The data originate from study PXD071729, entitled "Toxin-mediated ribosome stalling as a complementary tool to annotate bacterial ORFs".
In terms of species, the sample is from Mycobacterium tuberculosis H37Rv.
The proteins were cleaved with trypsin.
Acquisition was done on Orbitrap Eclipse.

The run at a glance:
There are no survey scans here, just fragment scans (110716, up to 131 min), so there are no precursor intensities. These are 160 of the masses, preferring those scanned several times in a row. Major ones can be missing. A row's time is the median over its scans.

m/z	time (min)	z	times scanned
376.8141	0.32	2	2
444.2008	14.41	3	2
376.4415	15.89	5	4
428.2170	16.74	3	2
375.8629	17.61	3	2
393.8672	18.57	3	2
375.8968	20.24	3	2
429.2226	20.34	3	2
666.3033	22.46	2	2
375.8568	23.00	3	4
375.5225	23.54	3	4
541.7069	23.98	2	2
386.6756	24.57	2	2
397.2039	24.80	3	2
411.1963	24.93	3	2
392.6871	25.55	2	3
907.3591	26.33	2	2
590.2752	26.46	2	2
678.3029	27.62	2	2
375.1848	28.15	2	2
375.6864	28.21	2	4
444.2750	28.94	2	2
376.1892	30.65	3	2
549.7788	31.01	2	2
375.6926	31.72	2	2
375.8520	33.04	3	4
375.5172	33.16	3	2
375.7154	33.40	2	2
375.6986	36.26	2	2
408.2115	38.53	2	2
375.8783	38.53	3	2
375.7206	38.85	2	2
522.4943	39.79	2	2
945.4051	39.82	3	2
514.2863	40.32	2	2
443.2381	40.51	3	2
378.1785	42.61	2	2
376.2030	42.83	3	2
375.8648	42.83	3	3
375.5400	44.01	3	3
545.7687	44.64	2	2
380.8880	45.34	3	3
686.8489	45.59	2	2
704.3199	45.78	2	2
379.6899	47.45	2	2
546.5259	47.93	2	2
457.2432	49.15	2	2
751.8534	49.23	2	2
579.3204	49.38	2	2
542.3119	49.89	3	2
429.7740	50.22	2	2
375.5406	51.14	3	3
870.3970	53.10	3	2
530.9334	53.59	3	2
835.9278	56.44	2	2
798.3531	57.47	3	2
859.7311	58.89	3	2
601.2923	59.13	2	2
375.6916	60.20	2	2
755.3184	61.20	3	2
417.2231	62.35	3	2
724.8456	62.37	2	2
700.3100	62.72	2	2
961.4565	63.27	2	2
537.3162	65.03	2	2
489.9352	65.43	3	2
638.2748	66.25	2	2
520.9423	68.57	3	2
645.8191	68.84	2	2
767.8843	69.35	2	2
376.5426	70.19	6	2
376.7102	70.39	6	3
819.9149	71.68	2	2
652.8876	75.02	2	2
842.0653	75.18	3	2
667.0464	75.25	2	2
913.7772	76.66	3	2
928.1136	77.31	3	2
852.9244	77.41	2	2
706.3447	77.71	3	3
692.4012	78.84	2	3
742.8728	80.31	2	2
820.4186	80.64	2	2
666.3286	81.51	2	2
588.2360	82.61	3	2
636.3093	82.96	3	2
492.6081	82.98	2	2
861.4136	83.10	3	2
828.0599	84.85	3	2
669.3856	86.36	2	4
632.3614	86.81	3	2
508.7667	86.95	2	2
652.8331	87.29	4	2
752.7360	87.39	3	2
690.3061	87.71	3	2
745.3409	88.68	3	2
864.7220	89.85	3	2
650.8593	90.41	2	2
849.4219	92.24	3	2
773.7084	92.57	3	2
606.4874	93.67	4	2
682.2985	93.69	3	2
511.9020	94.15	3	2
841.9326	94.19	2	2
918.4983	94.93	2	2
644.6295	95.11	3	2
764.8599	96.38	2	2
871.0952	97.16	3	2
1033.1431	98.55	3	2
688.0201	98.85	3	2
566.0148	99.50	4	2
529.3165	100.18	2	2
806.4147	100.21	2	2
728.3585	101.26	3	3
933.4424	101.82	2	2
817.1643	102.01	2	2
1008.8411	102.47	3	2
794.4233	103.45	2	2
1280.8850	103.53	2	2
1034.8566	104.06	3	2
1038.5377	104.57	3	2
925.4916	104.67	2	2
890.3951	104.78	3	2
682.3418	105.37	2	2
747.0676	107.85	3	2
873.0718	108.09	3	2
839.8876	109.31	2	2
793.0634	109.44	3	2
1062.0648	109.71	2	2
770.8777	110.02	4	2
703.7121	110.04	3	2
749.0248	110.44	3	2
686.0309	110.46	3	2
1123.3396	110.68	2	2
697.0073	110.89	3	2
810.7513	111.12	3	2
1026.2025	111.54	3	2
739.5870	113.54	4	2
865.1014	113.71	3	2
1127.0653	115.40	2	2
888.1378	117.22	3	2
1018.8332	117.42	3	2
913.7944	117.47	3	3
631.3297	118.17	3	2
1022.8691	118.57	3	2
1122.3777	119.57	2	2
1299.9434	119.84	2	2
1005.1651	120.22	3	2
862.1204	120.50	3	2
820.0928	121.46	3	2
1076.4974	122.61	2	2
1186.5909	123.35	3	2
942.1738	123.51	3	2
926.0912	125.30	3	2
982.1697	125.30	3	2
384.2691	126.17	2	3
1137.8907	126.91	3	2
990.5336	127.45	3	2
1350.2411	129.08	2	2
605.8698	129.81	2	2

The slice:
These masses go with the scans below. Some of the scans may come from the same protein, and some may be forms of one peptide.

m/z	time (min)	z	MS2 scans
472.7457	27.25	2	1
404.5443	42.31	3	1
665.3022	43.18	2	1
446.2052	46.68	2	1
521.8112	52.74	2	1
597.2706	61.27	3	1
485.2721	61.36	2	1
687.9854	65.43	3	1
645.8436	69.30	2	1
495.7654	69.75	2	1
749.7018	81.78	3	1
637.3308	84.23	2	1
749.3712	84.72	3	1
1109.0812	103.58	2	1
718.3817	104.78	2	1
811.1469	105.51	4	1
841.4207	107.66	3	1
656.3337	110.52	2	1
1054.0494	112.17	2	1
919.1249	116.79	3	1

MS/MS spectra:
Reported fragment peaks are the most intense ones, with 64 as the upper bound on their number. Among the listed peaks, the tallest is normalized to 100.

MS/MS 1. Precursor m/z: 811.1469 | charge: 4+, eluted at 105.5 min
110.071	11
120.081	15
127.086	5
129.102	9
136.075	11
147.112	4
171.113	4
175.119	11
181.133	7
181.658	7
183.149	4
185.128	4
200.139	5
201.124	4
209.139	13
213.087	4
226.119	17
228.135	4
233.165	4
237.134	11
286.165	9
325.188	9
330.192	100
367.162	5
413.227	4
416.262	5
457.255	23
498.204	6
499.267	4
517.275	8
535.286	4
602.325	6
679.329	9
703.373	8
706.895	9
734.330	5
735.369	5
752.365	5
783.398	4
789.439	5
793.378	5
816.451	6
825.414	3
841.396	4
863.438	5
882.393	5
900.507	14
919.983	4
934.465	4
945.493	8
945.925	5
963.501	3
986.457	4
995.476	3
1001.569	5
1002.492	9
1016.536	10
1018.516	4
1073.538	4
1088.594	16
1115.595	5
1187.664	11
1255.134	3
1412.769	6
Fragment annotation: imm. H 110.071, y1 175.119, a2 209.139, b2 237.134, PPGD internal 367.162, b4-H2O 413.227, y3 416.262, PPGDM internal 498.204, y5 602.325, y6 703.373, b7 734.330, y13-H2O 2+ 735.369, y7 816.451, y15 2+ 863.438, y17 2+ 934.465, y8 945.493, y30 3+ 1002.492, y9 1016.536, y19-H2O 2+ 1018.516, y10 1115.595
Rank 1: HVPPGDMPGGTAAADAAHTEDKVAELTADLQR
Conf.: probable, 90%
From: Protein GrpE (grpE, P9WMT5)

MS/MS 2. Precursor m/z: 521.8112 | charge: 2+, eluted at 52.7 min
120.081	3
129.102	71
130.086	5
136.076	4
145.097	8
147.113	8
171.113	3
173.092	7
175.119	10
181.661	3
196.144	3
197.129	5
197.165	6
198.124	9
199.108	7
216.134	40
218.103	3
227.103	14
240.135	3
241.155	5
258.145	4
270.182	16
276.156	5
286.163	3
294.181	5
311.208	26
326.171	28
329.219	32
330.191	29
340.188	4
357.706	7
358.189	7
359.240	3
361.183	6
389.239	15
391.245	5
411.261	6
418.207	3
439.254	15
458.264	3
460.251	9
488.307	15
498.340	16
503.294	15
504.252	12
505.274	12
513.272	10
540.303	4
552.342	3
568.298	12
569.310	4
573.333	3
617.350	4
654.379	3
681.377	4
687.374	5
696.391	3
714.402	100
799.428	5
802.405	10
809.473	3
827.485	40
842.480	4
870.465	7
Fragment annotation: y1-H2O 129.102, y1-NH3 130.086, y1 147.113, b2-H2O 198.124, b2-NH3 199.108, b2 216.134, PE internal 227.103, y2-H2O 258.145, y2 276.156, b3-H2O 311.208, PEV internal 326.171, b3 329.219, LPE internal 340.188, y6 2+ 357.706, y3 389.239, LPEV internal 439.254, y4 488.307, PEVLE internal 568.298, y5 617.350, b6 654.379, y6-H2O 696.391, y6 714.402, y7-H2O 809.473, y7 827.485
Rank 1: SKLPEVLEK
Conf.: secure, 99%
From: Toxin Rv0910 (Rv0910, P9WJ05)

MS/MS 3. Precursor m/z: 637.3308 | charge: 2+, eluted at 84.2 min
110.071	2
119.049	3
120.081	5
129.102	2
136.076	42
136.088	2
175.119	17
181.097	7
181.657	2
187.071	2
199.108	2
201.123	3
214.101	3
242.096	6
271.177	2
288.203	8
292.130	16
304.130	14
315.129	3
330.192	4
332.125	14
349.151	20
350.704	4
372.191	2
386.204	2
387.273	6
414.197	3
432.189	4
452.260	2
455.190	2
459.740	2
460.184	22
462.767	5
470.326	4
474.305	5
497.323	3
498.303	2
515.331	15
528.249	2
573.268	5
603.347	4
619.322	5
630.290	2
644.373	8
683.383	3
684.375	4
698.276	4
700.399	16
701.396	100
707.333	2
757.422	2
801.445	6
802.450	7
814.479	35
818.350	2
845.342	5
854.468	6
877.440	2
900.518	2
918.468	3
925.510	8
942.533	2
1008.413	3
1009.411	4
Fragment annotation: imm. Y 136.076, y1 175.119, GE internal 187.071, y2-NH3 271.177, y2 288.203, YQ internal 292.130, a3 304.130, GEQ internal 315.129, b3 332.125, GYQ internal 349.151, y3 387.273, GEQV internal 414.197, a4 432.189, b4 460.184, y8-H2O 2+ 462.767, y4-H2O 497.323, y4-NH3 498.303, y4 515.331, b5 573.268, b6 630.290, y5 644.373, y6-H2O 683.383, y6-NH3 684.375, y6 701.396, y7 814.479, y8-NH3 925.510, y8 942.533
Rank 1: [-17.0265]-QGYQLGEQVLR
Conf.: secure, 99%
From: Protein GrpE (grpE, P9WMT5)

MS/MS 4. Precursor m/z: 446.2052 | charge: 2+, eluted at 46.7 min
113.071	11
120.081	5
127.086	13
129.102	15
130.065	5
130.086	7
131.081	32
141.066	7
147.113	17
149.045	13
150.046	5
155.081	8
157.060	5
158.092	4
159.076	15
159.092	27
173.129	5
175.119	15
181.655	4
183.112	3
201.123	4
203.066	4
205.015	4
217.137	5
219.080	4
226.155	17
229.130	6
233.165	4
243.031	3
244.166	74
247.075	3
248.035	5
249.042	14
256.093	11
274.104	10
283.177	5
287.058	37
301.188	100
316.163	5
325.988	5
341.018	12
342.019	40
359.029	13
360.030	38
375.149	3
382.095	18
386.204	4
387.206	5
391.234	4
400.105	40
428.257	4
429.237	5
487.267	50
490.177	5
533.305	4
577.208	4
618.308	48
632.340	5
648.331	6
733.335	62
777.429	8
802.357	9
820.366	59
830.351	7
Fragment annotation: GP-CO internal 127.086, y1-H2O 129.102, y1-NH3 130.086, a2 131.081, b2-H2O 141.066, y1 147.113, GP internal 155.081, b2 159.076, imm. W 159.092, SD internal 203.066, DM-CO internal 219.080, y2-H2O 226.155, y2 244.166, DM internal 247.075, b3-H2O 256.093, b3 274.104, y3-H2O 283.177, y3 301.188, MWG internal 375.149, y4 487.267, DMWG internal 490.177, y5 618.308, y6 733.335, y7-H2O 802.357, y7 820.366
Rank 1: ASDMWGPK
Conf.: secure, 99%
From: Diacylglycerol acyltransferase/mycolyltransferase Ag85A (fbpA, P9WQP3)

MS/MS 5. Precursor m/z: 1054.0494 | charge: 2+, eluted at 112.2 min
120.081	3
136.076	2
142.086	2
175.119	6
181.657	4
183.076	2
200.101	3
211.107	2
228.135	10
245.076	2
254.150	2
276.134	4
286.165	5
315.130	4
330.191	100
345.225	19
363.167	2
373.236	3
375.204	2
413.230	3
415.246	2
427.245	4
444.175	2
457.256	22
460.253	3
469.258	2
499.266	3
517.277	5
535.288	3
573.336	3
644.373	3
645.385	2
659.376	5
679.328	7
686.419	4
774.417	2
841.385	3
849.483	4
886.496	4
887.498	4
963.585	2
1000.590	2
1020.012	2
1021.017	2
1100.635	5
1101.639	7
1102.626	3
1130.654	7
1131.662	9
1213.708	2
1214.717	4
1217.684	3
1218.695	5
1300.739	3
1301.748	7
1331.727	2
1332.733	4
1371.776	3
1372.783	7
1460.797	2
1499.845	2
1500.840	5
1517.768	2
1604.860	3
Fragment annotation: imm. F 120.081, imm. Y 136.076, y1 175.119, b2-NH3 211.107, b2 228.135, y3 345.225, FQS internal 363.167, b3 375.204, y4 460.253, y5 573.336, y6 686.419, y7 849.483, y10 1130.654, y10 M+1 1131.662, y11 1217.684, y12 1332.733
Rank 1: VQFQSGGAN[+0.9840]SPALYLLDGLR
Conf.: uncertain, 40%
Runners-up: VQFQSGGANSPALYLLDGLR with an M+1 precursor [uncertain, 40%]; VQFQ[+0.9840]SGGANSPALYLLDGLR [outside chance, 10%]
From: Diacylglycerol acyltransferase/mycolyltransferase Ag85A (fbpA, P9WQP3)

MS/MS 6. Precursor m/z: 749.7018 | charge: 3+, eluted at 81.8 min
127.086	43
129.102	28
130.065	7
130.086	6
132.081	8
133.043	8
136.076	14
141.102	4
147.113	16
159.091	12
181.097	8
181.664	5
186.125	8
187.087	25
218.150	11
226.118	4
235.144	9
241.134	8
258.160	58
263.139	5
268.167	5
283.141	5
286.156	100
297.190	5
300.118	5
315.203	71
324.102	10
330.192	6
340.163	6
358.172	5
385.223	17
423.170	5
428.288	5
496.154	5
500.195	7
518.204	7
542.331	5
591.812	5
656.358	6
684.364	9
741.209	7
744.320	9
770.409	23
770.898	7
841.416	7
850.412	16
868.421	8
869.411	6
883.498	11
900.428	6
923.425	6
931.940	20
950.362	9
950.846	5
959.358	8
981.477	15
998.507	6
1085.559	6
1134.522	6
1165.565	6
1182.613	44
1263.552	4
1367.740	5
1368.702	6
Fragment annotation: y1-H2O 129.102, y1-NH3 130.086, imm. C(cam) 133.043, imm. Y 136.076, y1 147.113, imm. W 159.091, GK internal 186.125, y2 218.150, VY-CO internal 235.144, a2 258.160, VY internal 263.139, b2 286.156, y3-H2O 297.190, PSD internal 300.118, y3 315.203, YC[+57.0215] internal 324.102, GN[+0.9840]GK internal 358.172, b3 385.223, VYC[+57.0215] internal 423.170, y4 428.288, YC[+57.0215]GN[+0.9840] internal 496.154, y5 542.331, y12 2+ 591.812, y14 2+ 684.364, y8 770.409, y17 2+ 850.412, y9 883.498, y18-NH3 2+ 923.425, y18 2+ 931.940, y19 2+ 981.477, y11 1085.559, y12 1182.613, y14 1367.740
Rank 1: VWVYC[+57.0215]GN[+0.9840]GKPSDLGGNNLPAK
Conf.: probable, 95%
From: Diacylglycerol acyltransferase/mycolyltransferase Ag85A (fbpA, P9WQP3)

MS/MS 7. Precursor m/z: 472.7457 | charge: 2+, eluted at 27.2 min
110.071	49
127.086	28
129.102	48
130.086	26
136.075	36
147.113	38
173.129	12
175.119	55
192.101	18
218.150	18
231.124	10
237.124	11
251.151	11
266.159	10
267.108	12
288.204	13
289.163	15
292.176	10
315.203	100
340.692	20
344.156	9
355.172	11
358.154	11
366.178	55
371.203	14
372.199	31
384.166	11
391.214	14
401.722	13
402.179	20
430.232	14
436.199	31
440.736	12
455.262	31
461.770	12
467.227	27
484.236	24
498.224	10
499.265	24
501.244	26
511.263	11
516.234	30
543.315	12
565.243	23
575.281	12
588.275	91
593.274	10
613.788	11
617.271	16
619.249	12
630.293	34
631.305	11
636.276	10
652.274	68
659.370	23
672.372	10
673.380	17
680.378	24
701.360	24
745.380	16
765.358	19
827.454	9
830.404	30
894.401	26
Fragment annotation: imm. H 110.071, y1-H2O 129.102, y1-NH3 130.086, imm. Y 136.075, y1 147.113, y2 218.150, a2 237.124, y3 315.203, y6 2+ 340.692, b6-H2O 2+ 355.172, HID internal 366.178, b3-H2O 384.166, y7 2+ 391.214, b3 402.179, y4 430.232, THID internal 467.227, y5 543.315, b5 630.293, y6 680.378
Rank 1: YTHIDPAK
Conf.: secure, 99%
From: dCTP deaminase, dUMP-forming (dcd, P9WP17)

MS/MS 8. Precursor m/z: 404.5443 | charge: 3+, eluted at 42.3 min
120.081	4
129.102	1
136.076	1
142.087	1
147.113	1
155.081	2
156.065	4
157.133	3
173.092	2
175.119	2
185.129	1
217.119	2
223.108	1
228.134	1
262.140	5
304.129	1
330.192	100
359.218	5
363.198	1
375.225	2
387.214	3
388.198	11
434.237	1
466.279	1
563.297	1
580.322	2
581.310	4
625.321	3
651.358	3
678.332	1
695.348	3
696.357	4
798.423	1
Fragment annotation: imm. F 120.081, y1-H2O 129.102, imm. Y 136.076, y1 147.113, b2 228.134, y3 466.279, y4-NH3 563.297, y4 580.322, y5 651.358, y6 798.423
Rank 1: VQADFANYRK
Conf.: probable, 90%
From: Protein GrpE (grpE, P9WMT5)

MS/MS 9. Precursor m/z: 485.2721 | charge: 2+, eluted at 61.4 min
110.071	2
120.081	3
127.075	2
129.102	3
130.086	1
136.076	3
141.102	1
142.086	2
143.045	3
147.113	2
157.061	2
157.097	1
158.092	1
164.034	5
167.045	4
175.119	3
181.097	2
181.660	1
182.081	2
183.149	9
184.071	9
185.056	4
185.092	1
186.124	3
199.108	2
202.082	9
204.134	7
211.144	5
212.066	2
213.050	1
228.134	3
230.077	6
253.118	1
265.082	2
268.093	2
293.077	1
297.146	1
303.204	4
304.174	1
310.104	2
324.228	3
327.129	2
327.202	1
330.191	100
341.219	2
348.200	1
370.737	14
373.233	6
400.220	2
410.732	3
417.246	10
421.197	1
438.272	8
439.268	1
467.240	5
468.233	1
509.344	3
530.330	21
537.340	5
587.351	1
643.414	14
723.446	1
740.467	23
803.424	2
Fragment annotation: y1-H2O 129.102, y1-NH3 130.086, y1 147.113, y2-H2O 186.124, a2 202.082, y2 204.134, b2-H2O 212.066, b2-NH3 213.050, b2 230.077, y3 303.204, b3-NH3 310.104, PLL internal 324.228, b3 327.129, LNV internal 327.202, LLN internal 341.219, y7 2+ 370.737, y4-NH3 400.220, y4 417.246, PLLN internal 438.272, y5 530.330, PLLNV internal 537.340, y6 643.414, y7-NH3 723.446, y7 740.467
Rank 1: NDPLLNVGK
Conf.: secure, 99%
From: Diacylglycerol acyltransferase/mycolyltransferase Ag85A (fbpA, P9WQP3)

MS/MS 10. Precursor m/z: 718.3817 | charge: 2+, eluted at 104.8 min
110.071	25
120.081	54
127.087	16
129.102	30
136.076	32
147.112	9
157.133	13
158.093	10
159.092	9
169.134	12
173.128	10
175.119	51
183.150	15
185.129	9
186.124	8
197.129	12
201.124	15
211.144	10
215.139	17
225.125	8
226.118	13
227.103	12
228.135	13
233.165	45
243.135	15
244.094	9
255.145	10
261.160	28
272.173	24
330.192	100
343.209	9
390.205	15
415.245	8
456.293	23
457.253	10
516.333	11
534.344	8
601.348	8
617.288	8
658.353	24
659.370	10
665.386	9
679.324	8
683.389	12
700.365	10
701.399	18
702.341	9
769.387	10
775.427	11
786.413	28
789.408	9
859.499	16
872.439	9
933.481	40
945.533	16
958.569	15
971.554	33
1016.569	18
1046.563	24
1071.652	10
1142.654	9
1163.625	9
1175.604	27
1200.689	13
Fragment annotation: imm. F 120.081, y1-NH3 158.093, y1 175.119, a2 233.165, y2-NH3 255.145, b2 261.160, y2 272.173, y3 343.209, b3 390.205, y4 456.293, y6 658.353, y7-NH3 769.387, y7 786.413, y8 933.481, y9 1046.563, y10 1175.604
Rank 1: FLELFQSDLAPR
Conf.: secure, 99%
From: F420-dependent glucose-6-phosphate dehydrogenase (fgd1, P9WNE1)

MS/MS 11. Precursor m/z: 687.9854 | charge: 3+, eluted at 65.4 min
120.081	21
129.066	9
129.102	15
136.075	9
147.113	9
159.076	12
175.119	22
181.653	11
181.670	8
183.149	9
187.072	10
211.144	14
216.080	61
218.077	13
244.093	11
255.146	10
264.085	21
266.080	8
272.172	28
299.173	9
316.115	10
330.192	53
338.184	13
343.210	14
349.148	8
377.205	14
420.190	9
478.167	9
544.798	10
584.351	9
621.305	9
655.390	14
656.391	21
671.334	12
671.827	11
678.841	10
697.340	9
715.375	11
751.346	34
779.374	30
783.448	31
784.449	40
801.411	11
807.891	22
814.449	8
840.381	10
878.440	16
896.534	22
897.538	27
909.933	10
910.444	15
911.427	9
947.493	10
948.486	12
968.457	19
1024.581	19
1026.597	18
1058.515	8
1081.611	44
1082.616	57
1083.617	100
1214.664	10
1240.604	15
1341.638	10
Fragment annotation: imm. F 120.081, b2 129.066, y1-H2O 129.102, imm. Y 136.075, y1 147.113, b3 244.093, y3 377.205, y12 2+ 671.334, y13 2+ 751.346, y14 2+ 807.891, y16 2+ 909.933, y7 911.427, y8 968.457, y11 1240.604
Rank 1: AGDGFIC[+57.0215]TSGKGEELYTEK
Conf.: secure, 99%
From: F420-dependent glucose-6-phosphate dehydrogenase (fgd1, P9WNE1)
Probably mixed in: C[+57.0215]MGGAIQAQLAPR, charge 2, m/z 686.85; its peaks: y1 175.119, y2 272.172, y3 343.210, y5 584.351, y6 655.390, y7 783.448, y8 896.534, y11 1081.611

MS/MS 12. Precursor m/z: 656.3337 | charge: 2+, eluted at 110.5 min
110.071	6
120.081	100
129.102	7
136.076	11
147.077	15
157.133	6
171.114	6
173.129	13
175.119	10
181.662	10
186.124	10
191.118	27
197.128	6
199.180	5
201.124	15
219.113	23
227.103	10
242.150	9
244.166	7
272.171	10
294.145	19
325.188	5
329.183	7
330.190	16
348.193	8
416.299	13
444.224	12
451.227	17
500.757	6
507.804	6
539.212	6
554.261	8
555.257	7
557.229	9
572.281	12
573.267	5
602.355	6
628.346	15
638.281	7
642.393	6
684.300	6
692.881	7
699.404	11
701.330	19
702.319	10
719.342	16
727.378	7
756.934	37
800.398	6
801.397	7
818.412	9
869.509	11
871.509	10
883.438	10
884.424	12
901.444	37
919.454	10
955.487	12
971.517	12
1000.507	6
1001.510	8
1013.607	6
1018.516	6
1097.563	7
Fragment annotation: imm. F 120.081, y2 147.077, y3 294.145, SLQ internal 329.183, FVT internal 348.193, b5-H2O 554.261, b6-H2O 701.330, b6-NH3 702.319, b6 719.342, b7-H2O 800.398, b7 818.412, b8-H2O 901.444, b8 919.454, b9-H2O 1000.507, b9-NH3 1001.510, b9 1018.516
Rank 1: ESLQNFVTVFAG
Conf.: probable, 90%
From: Toxin Rv0910 (Rv0910, P9WJ05)

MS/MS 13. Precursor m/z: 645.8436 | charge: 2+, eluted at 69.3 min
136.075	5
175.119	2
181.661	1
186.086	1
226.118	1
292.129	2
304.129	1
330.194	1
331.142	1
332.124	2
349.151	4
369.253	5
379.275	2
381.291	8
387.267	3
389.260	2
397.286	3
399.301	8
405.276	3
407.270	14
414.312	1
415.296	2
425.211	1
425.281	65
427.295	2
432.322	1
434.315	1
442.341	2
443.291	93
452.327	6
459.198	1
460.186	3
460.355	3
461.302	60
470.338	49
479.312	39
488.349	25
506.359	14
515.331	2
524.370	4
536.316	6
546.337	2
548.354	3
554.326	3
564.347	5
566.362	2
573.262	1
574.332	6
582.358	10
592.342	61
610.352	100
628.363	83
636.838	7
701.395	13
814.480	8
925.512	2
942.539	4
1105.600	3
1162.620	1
Against scan 3, the neutral mass is about 17.03 Da heavier. Recurring here: that scan's y1, y3, y4, y6, y7 and y8. Moved by the same mass: that scan's b3 to 349.151.
Fragment annotation: imm. Y 136.075, y1 175.119, b2 186.086, b3-H2O 331.142, b3-NH3 332.124, b3 349.151, y3 387.267, b4-H2O 459.198, b4-NH3 460.186, y4 515.331, b5-NH3 573.262, precursor-H2O 2+ 636.838, y6 701.395, y7 814.480, y8-NH3 925.512, y8 942.539, y9 1105.600, y10 1162.620
Rank 1: QGYQLGEQVLR
Conf.: probable, 90%
From: Protein GrpE (grpE, P9WMT5)

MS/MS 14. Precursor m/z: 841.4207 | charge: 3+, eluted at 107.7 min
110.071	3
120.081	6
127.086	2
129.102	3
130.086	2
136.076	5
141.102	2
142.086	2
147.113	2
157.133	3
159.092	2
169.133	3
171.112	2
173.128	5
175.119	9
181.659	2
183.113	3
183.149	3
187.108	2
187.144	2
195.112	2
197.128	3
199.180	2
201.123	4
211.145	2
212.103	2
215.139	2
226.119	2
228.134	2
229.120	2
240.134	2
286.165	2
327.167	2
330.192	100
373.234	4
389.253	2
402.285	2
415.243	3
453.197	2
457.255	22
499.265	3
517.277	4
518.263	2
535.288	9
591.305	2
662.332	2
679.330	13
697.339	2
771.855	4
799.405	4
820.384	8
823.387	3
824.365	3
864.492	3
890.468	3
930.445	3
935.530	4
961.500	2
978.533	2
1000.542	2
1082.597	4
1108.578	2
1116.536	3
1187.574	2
Fragment annotation: imm. H 110.071, imm. W 159.092, a2 173.128, y1 175.119, b2-H2O 183.113, b2 201.123, b3-H2O 240.134, b4-H2O 327.167, y3 389.253, y5 591.305, y13 2+ 771.855, y7 799.405, y14 2+ 820.384, b9-H2O 864.492, y8 930.445, y9 1116.536, y10 1187.574
Rank 1: LSGSIDVPLPPEEAWMHASDLTR with an M+1 precursor
Conf.: probable, 90%
From: Toxin Rv0910 (Rv0910, P9WJ05)

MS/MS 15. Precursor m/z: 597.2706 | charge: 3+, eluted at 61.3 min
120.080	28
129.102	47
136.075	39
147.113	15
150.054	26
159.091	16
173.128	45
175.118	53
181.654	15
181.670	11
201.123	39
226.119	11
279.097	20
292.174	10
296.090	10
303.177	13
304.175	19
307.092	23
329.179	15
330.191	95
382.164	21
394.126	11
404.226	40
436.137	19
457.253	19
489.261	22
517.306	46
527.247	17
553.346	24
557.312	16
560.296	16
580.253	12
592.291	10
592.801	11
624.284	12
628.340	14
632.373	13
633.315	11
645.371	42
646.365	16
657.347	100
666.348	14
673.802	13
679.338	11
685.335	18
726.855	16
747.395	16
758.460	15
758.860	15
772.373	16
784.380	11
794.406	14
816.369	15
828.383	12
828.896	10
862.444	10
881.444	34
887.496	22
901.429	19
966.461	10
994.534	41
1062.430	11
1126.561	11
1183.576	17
Fragment annotation: imm. W 159.091, y1 175.118, y2 303.177, y5 2+ 329.179, y3 489.261, y4 560.296, y10 2+ 592.291, y5 657.347, y11 2+ 685.335, y12-CH4SO 2+ 726.855, y12 2+ 758.860, y6 772.373, y13 2+ 816.369, y7 901.429, y9 1126.561, y10 1183.576
Rank 1: ASDM[+15.9949]WGPKEDPAWQR
Conf.: secure, 99%
From: Diacylglycerol acyltransferase/mycolyltransferase Ag85A (fbpA, P9WQP3)

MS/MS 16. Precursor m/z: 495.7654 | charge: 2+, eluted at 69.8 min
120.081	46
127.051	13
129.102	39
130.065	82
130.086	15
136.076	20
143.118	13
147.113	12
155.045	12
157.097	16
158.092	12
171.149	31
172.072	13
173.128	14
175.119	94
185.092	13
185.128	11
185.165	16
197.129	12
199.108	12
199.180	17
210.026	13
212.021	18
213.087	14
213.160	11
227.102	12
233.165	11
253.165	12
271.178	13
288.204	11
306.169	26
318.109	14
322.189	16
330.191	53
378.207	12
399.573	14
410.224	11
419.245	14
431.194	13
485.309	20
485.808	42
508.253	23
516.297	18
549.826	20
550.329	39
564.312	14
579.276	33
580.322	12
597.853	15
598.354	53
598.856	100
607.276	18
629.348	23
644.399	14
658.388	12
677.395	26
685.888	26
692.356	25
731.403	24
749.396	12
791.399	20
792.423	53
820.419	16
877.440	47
Fragment annotation: a2 143.118, y1-NH3 158.092, y1 175.119, a3 271.178, y2 288.204, y3 419.245, y4 579.276, y5 692.356, y6 820.419, y7 877.440
Rank 1: IGQLC[+57.0215]MLR
Conf.: secure, 99%
From: dCTP deaminase, dUMP-forming (dcd, P9WP17)

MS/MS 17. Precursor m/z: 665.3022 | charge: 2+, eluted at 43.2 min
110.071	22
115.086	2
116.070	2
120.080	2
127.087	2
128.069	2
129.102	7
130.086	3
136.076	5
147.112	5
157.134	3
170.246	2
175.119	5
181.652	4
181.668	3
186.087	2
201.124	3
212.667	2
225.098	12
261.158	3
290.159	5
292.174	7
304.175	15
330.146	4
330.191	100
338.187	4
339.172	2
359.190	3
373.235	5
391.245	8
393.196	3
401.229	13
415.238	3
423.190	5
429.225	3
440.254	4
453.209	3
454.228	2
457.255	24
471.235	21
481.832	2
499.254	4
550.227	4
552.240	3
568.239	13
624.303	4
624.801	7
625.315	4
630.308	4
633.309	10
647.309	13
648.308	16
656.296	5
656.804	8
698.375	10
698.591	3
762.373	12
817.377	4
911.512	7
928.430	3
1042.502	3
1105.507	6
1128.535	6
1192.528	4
Fragment annotation: imm. H 110.071, y1-H2O 129.102, y1-NH3 130.086, y1 147.112, b2 225.098, b3 338.187, y3-CH4SO 359.190, y3 423.190, b4 453.209, b5-H2O 550.227, y4 552.240, b5 568.239, y5-H2O 647.309, precursor-H2O 2+ 656.296, precursor-H2O 2+ M+1 656.804, y6-CH4SO 698.375, y6 762.373, y8-CH4SO 928.430, y9 1105.507, y10-CH4SO 1128.535, y10 1192.528
Rank 1: HSIDDPIEM[+15.9949]EK
Conf.: secure, 99%
From: F420-dependent glucose-6-phosphate dehydrogenase (fgd1, P9WNE1)

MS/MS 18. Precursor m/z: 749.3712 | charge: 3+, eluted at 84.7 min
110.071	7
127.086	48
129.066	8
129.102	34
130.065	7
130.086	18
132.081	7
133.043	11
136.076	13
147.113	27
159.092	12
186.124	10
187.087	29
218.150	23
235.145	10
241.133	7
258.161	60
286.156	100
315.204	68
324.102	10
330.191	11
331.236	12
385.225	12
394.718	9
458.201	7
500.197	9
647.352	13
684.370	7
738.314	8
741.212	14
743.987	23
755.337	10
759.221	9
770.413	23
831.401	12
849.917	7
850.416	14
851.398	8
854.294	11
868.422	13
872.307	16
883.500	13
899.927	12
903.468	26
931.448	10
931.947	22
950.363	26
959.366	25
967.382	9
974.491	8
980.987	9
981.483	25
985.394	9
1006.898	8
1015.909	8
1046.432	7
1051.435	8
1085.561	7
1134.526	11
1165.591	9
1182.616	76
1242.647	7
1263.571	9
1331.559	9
Relative to scan 6, the neutral mass is about 0.99 Da lighter. The peaks in common include that scan's y1, y2, y3, y8, y9, y11, y12 and y14 2+. Moved by the same mass, divided by the ion's charge: scan 6's y17 2+ to 849.917, y18 2+ to 931.448, y19 2+ to 980.987.
Fragment annotation: y1-H2O 129.102, y1-NH3 130.086, imm. C(cam) 133.043, imm. Y 136.076, y1 147.113, imm. W 159.092, GK internal 186.124, y2 218.150, a2 258.161, b2 286.156, y3 315.204, YC[+57.0215] internal 324.102, b3 385.225, y14 2+ 684.370, y8 770.413, y17 2+ 849.917, y17 2+ M+1 850.416, y9 883.500, y18 2+ 931.448, y18 2+ M+1 931.947, y19 2+ 980.987, y11 1085.561, y12-NH3 1165.591, y12 1182.616
Rank 1: VWVYC[+57.0215]GNGKPSDLGGNNLPAK
Conf.: secure, 99%
From: Diacylglycerol acyltransferase/mycolyltransferase Ag85A (fbpA, P9WQP3)
Probably mixed in: EC[+57.0215]C[+57.0215]HGDLLEC[+57.0215]ADDRADLAK, charge 3, m/z 749.99; its peaks: y3 331.236, b6 759.221, b7 872.307, y9 974.491, b8 985.394, y10 1134.526, y11 1263.571

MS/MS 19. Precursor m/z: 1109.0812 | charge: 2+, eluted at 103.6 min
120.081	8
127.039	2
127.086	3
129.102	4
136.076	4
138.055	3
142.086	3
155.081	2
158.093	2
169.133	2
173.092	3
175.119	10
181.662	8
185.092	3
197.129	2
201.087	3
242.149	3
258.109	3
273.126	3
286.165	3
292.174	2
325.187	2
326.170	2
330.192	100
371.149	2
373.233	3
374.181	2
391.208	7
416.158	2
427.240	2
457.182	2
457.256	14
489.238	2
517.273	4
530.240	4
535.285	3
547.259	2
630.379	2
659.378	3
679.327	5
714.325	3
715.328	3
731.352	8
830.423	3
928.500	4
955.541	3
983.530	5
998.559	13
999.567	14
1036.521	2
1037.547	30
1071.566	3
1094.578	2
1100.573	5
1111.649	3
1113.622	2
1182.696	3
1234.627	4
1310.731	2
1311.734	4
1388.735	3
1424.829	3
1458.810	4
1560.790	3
Fragment annotation: imm. F 120.081, imm. Y 136.076, y1-NH3 158.093, y1 175.119, b3-NH3 374.181, b3 391.208, y5-NH3 530.240, y5 547.259, y7-NH3 714.325, y7 731.352, y8 830.423, a9 955.541, b9 983.530, y10 1071.566, precursor-NH3 2+ 1100.573, y11 1234.627
Rank 1: FSRPGLPVEYLQVPSPSMGR
Conf.: probable, 90%
From: Diacylglycerol acyltransferase/mycolyltransferase Ag85A (fbpA, P9WQP3) (or a close relative)

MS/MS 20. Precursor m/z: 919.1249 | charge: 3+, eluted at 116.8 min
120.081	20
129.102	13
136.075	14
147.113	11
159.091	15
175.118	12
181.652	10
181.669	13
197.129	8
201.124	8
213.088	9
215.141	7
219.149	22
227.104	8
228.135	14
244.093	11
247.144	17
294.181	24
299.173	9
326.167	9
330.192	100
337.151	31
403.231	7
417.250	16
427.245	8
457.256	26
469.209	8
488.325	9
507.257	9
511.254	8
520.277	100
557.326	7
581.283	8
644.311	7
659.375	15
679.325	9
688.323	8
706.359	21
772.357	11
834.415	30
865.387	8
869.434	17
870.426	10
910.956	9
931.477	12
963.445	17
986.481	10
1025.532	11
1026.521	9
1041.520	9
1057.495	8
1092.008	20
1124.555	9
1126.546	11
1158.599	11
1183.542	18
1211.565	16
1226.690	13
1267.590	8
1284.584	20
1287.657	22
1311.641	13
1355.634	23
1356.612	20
Fragment annotation: imm. F 120.081, y1-H2O 129.102, imm. Y 136.075, y1 147.113, imm. W 159.091, a2 219.149, PE internal 227.104, LN internal 228.135, NE internal 244.093, b2 247.144, y2 294.181, ALN internal 299.173, b4 417.250, y4 520.277, y5 706.359, y7 834.415, y20 2+ 1092.008, y10 1183.542, y11 1284.584, b13 1287.657, y12 1355.634
Rank 1: VFLGVGTGEALNEIATGYEGAWPEFK
Conf.: secure, 99%
From: F420-dependent glucose-6-phosphate dehydrogenase (fgd1, P9WNE1)

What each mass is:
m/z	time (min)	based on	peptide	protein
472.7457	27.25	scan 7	YTHIDPAK	dcd
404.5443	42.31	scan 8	VQADFANYRK	grpE
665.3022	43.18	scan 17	HSIDDPIEM[+15.9949]EK	fgd1
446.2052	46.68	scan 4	ASDMWGPK	fbpA
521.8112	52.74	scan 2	SKLPEVLEK	Rv0910
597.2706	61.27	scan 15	ASDM[+15.9949]WGPKEDPAWQR	fbpA
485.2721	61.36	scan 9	NDPLLNVGK	fbpA
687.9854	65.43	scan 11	AGDGFIC[+57.0215]TSGKGEELYTEK	fgd1
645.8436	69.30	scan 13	QGYQLGEQVLR	grpE
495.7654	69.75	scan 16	IGQLC[+57.0215]MLR	dcd
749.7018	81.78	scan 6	VWVYC[+57.0215]GN[+0.9840]GKPSDLGGNNLPAK	fbpA
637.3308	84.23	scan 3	[-17.0265]-QGYQLGEQVLR	grpE
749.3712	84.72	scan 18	VWVYC[+57.0215]GNGKPSDLGGNNLPAK	fbpA
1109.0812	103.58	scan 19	FSRPGLPVEYLQVPSPSMGR	fbpA (or a close relative)
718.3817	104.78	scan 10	FLELFQSDLAPR	fgd1
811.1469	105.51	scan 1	HVPPGDMPGGTAAADAAHTEDKVAELTADLQR	grpE
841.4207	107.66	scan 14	LSGSIDVPLPPEEAWMHASDLTR with an M+1 precursor	Rv0910
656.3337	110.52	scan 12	ESLQNFVTVFAG	Rv0910
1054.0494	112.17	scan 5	VQFQSGGAN[+0.9840]SPALYLLDGLR (modification uncertain)	fbpA
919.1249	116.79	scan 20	VFLGVGTGEALNEIATGYEGAWPEFK	fgd1

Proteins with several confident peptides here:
- Scans 1, 3, 8 and 13: 3 peptides of Protein GrpE (grpE, P9WMT5). These scans cover residues 33-74 and 170-180 of its 235 residues.
- Scans 2, 12 and 14: 3 peptides of Toxin Rv0910 (Rv0910, P9WJ05). These scans cover residues 4-26, 39-47 and 133-144 of its 144 residues.
- Scans 4, 5, 6, 9, 15, 18 and 19: 6 peptides of Diacylglycerol acyltransferase/mycolyltransferase Ag85A (fbpA, P9WQP3). These scans cover residues 44-63, 67-86, 219-242 and 250-270 of its 338 residues. 1 of the peptides could also come from a close relative.
- Scans 7 and 16: 2 peptides of dCTP deaminase, dUMP-forming (dcd, P9WP17). These scans cover residues 48-55 and 146-153 of its 190 residues.
- Scans 10, 11, 17 and 20: 4 peptides of F420-dependent glucose-6-phosphate dehydrogenase (fgd1, P9WNE1). These scans cover residues 101-126, 188-206, 260-270 and 320-331 of its 336 residues.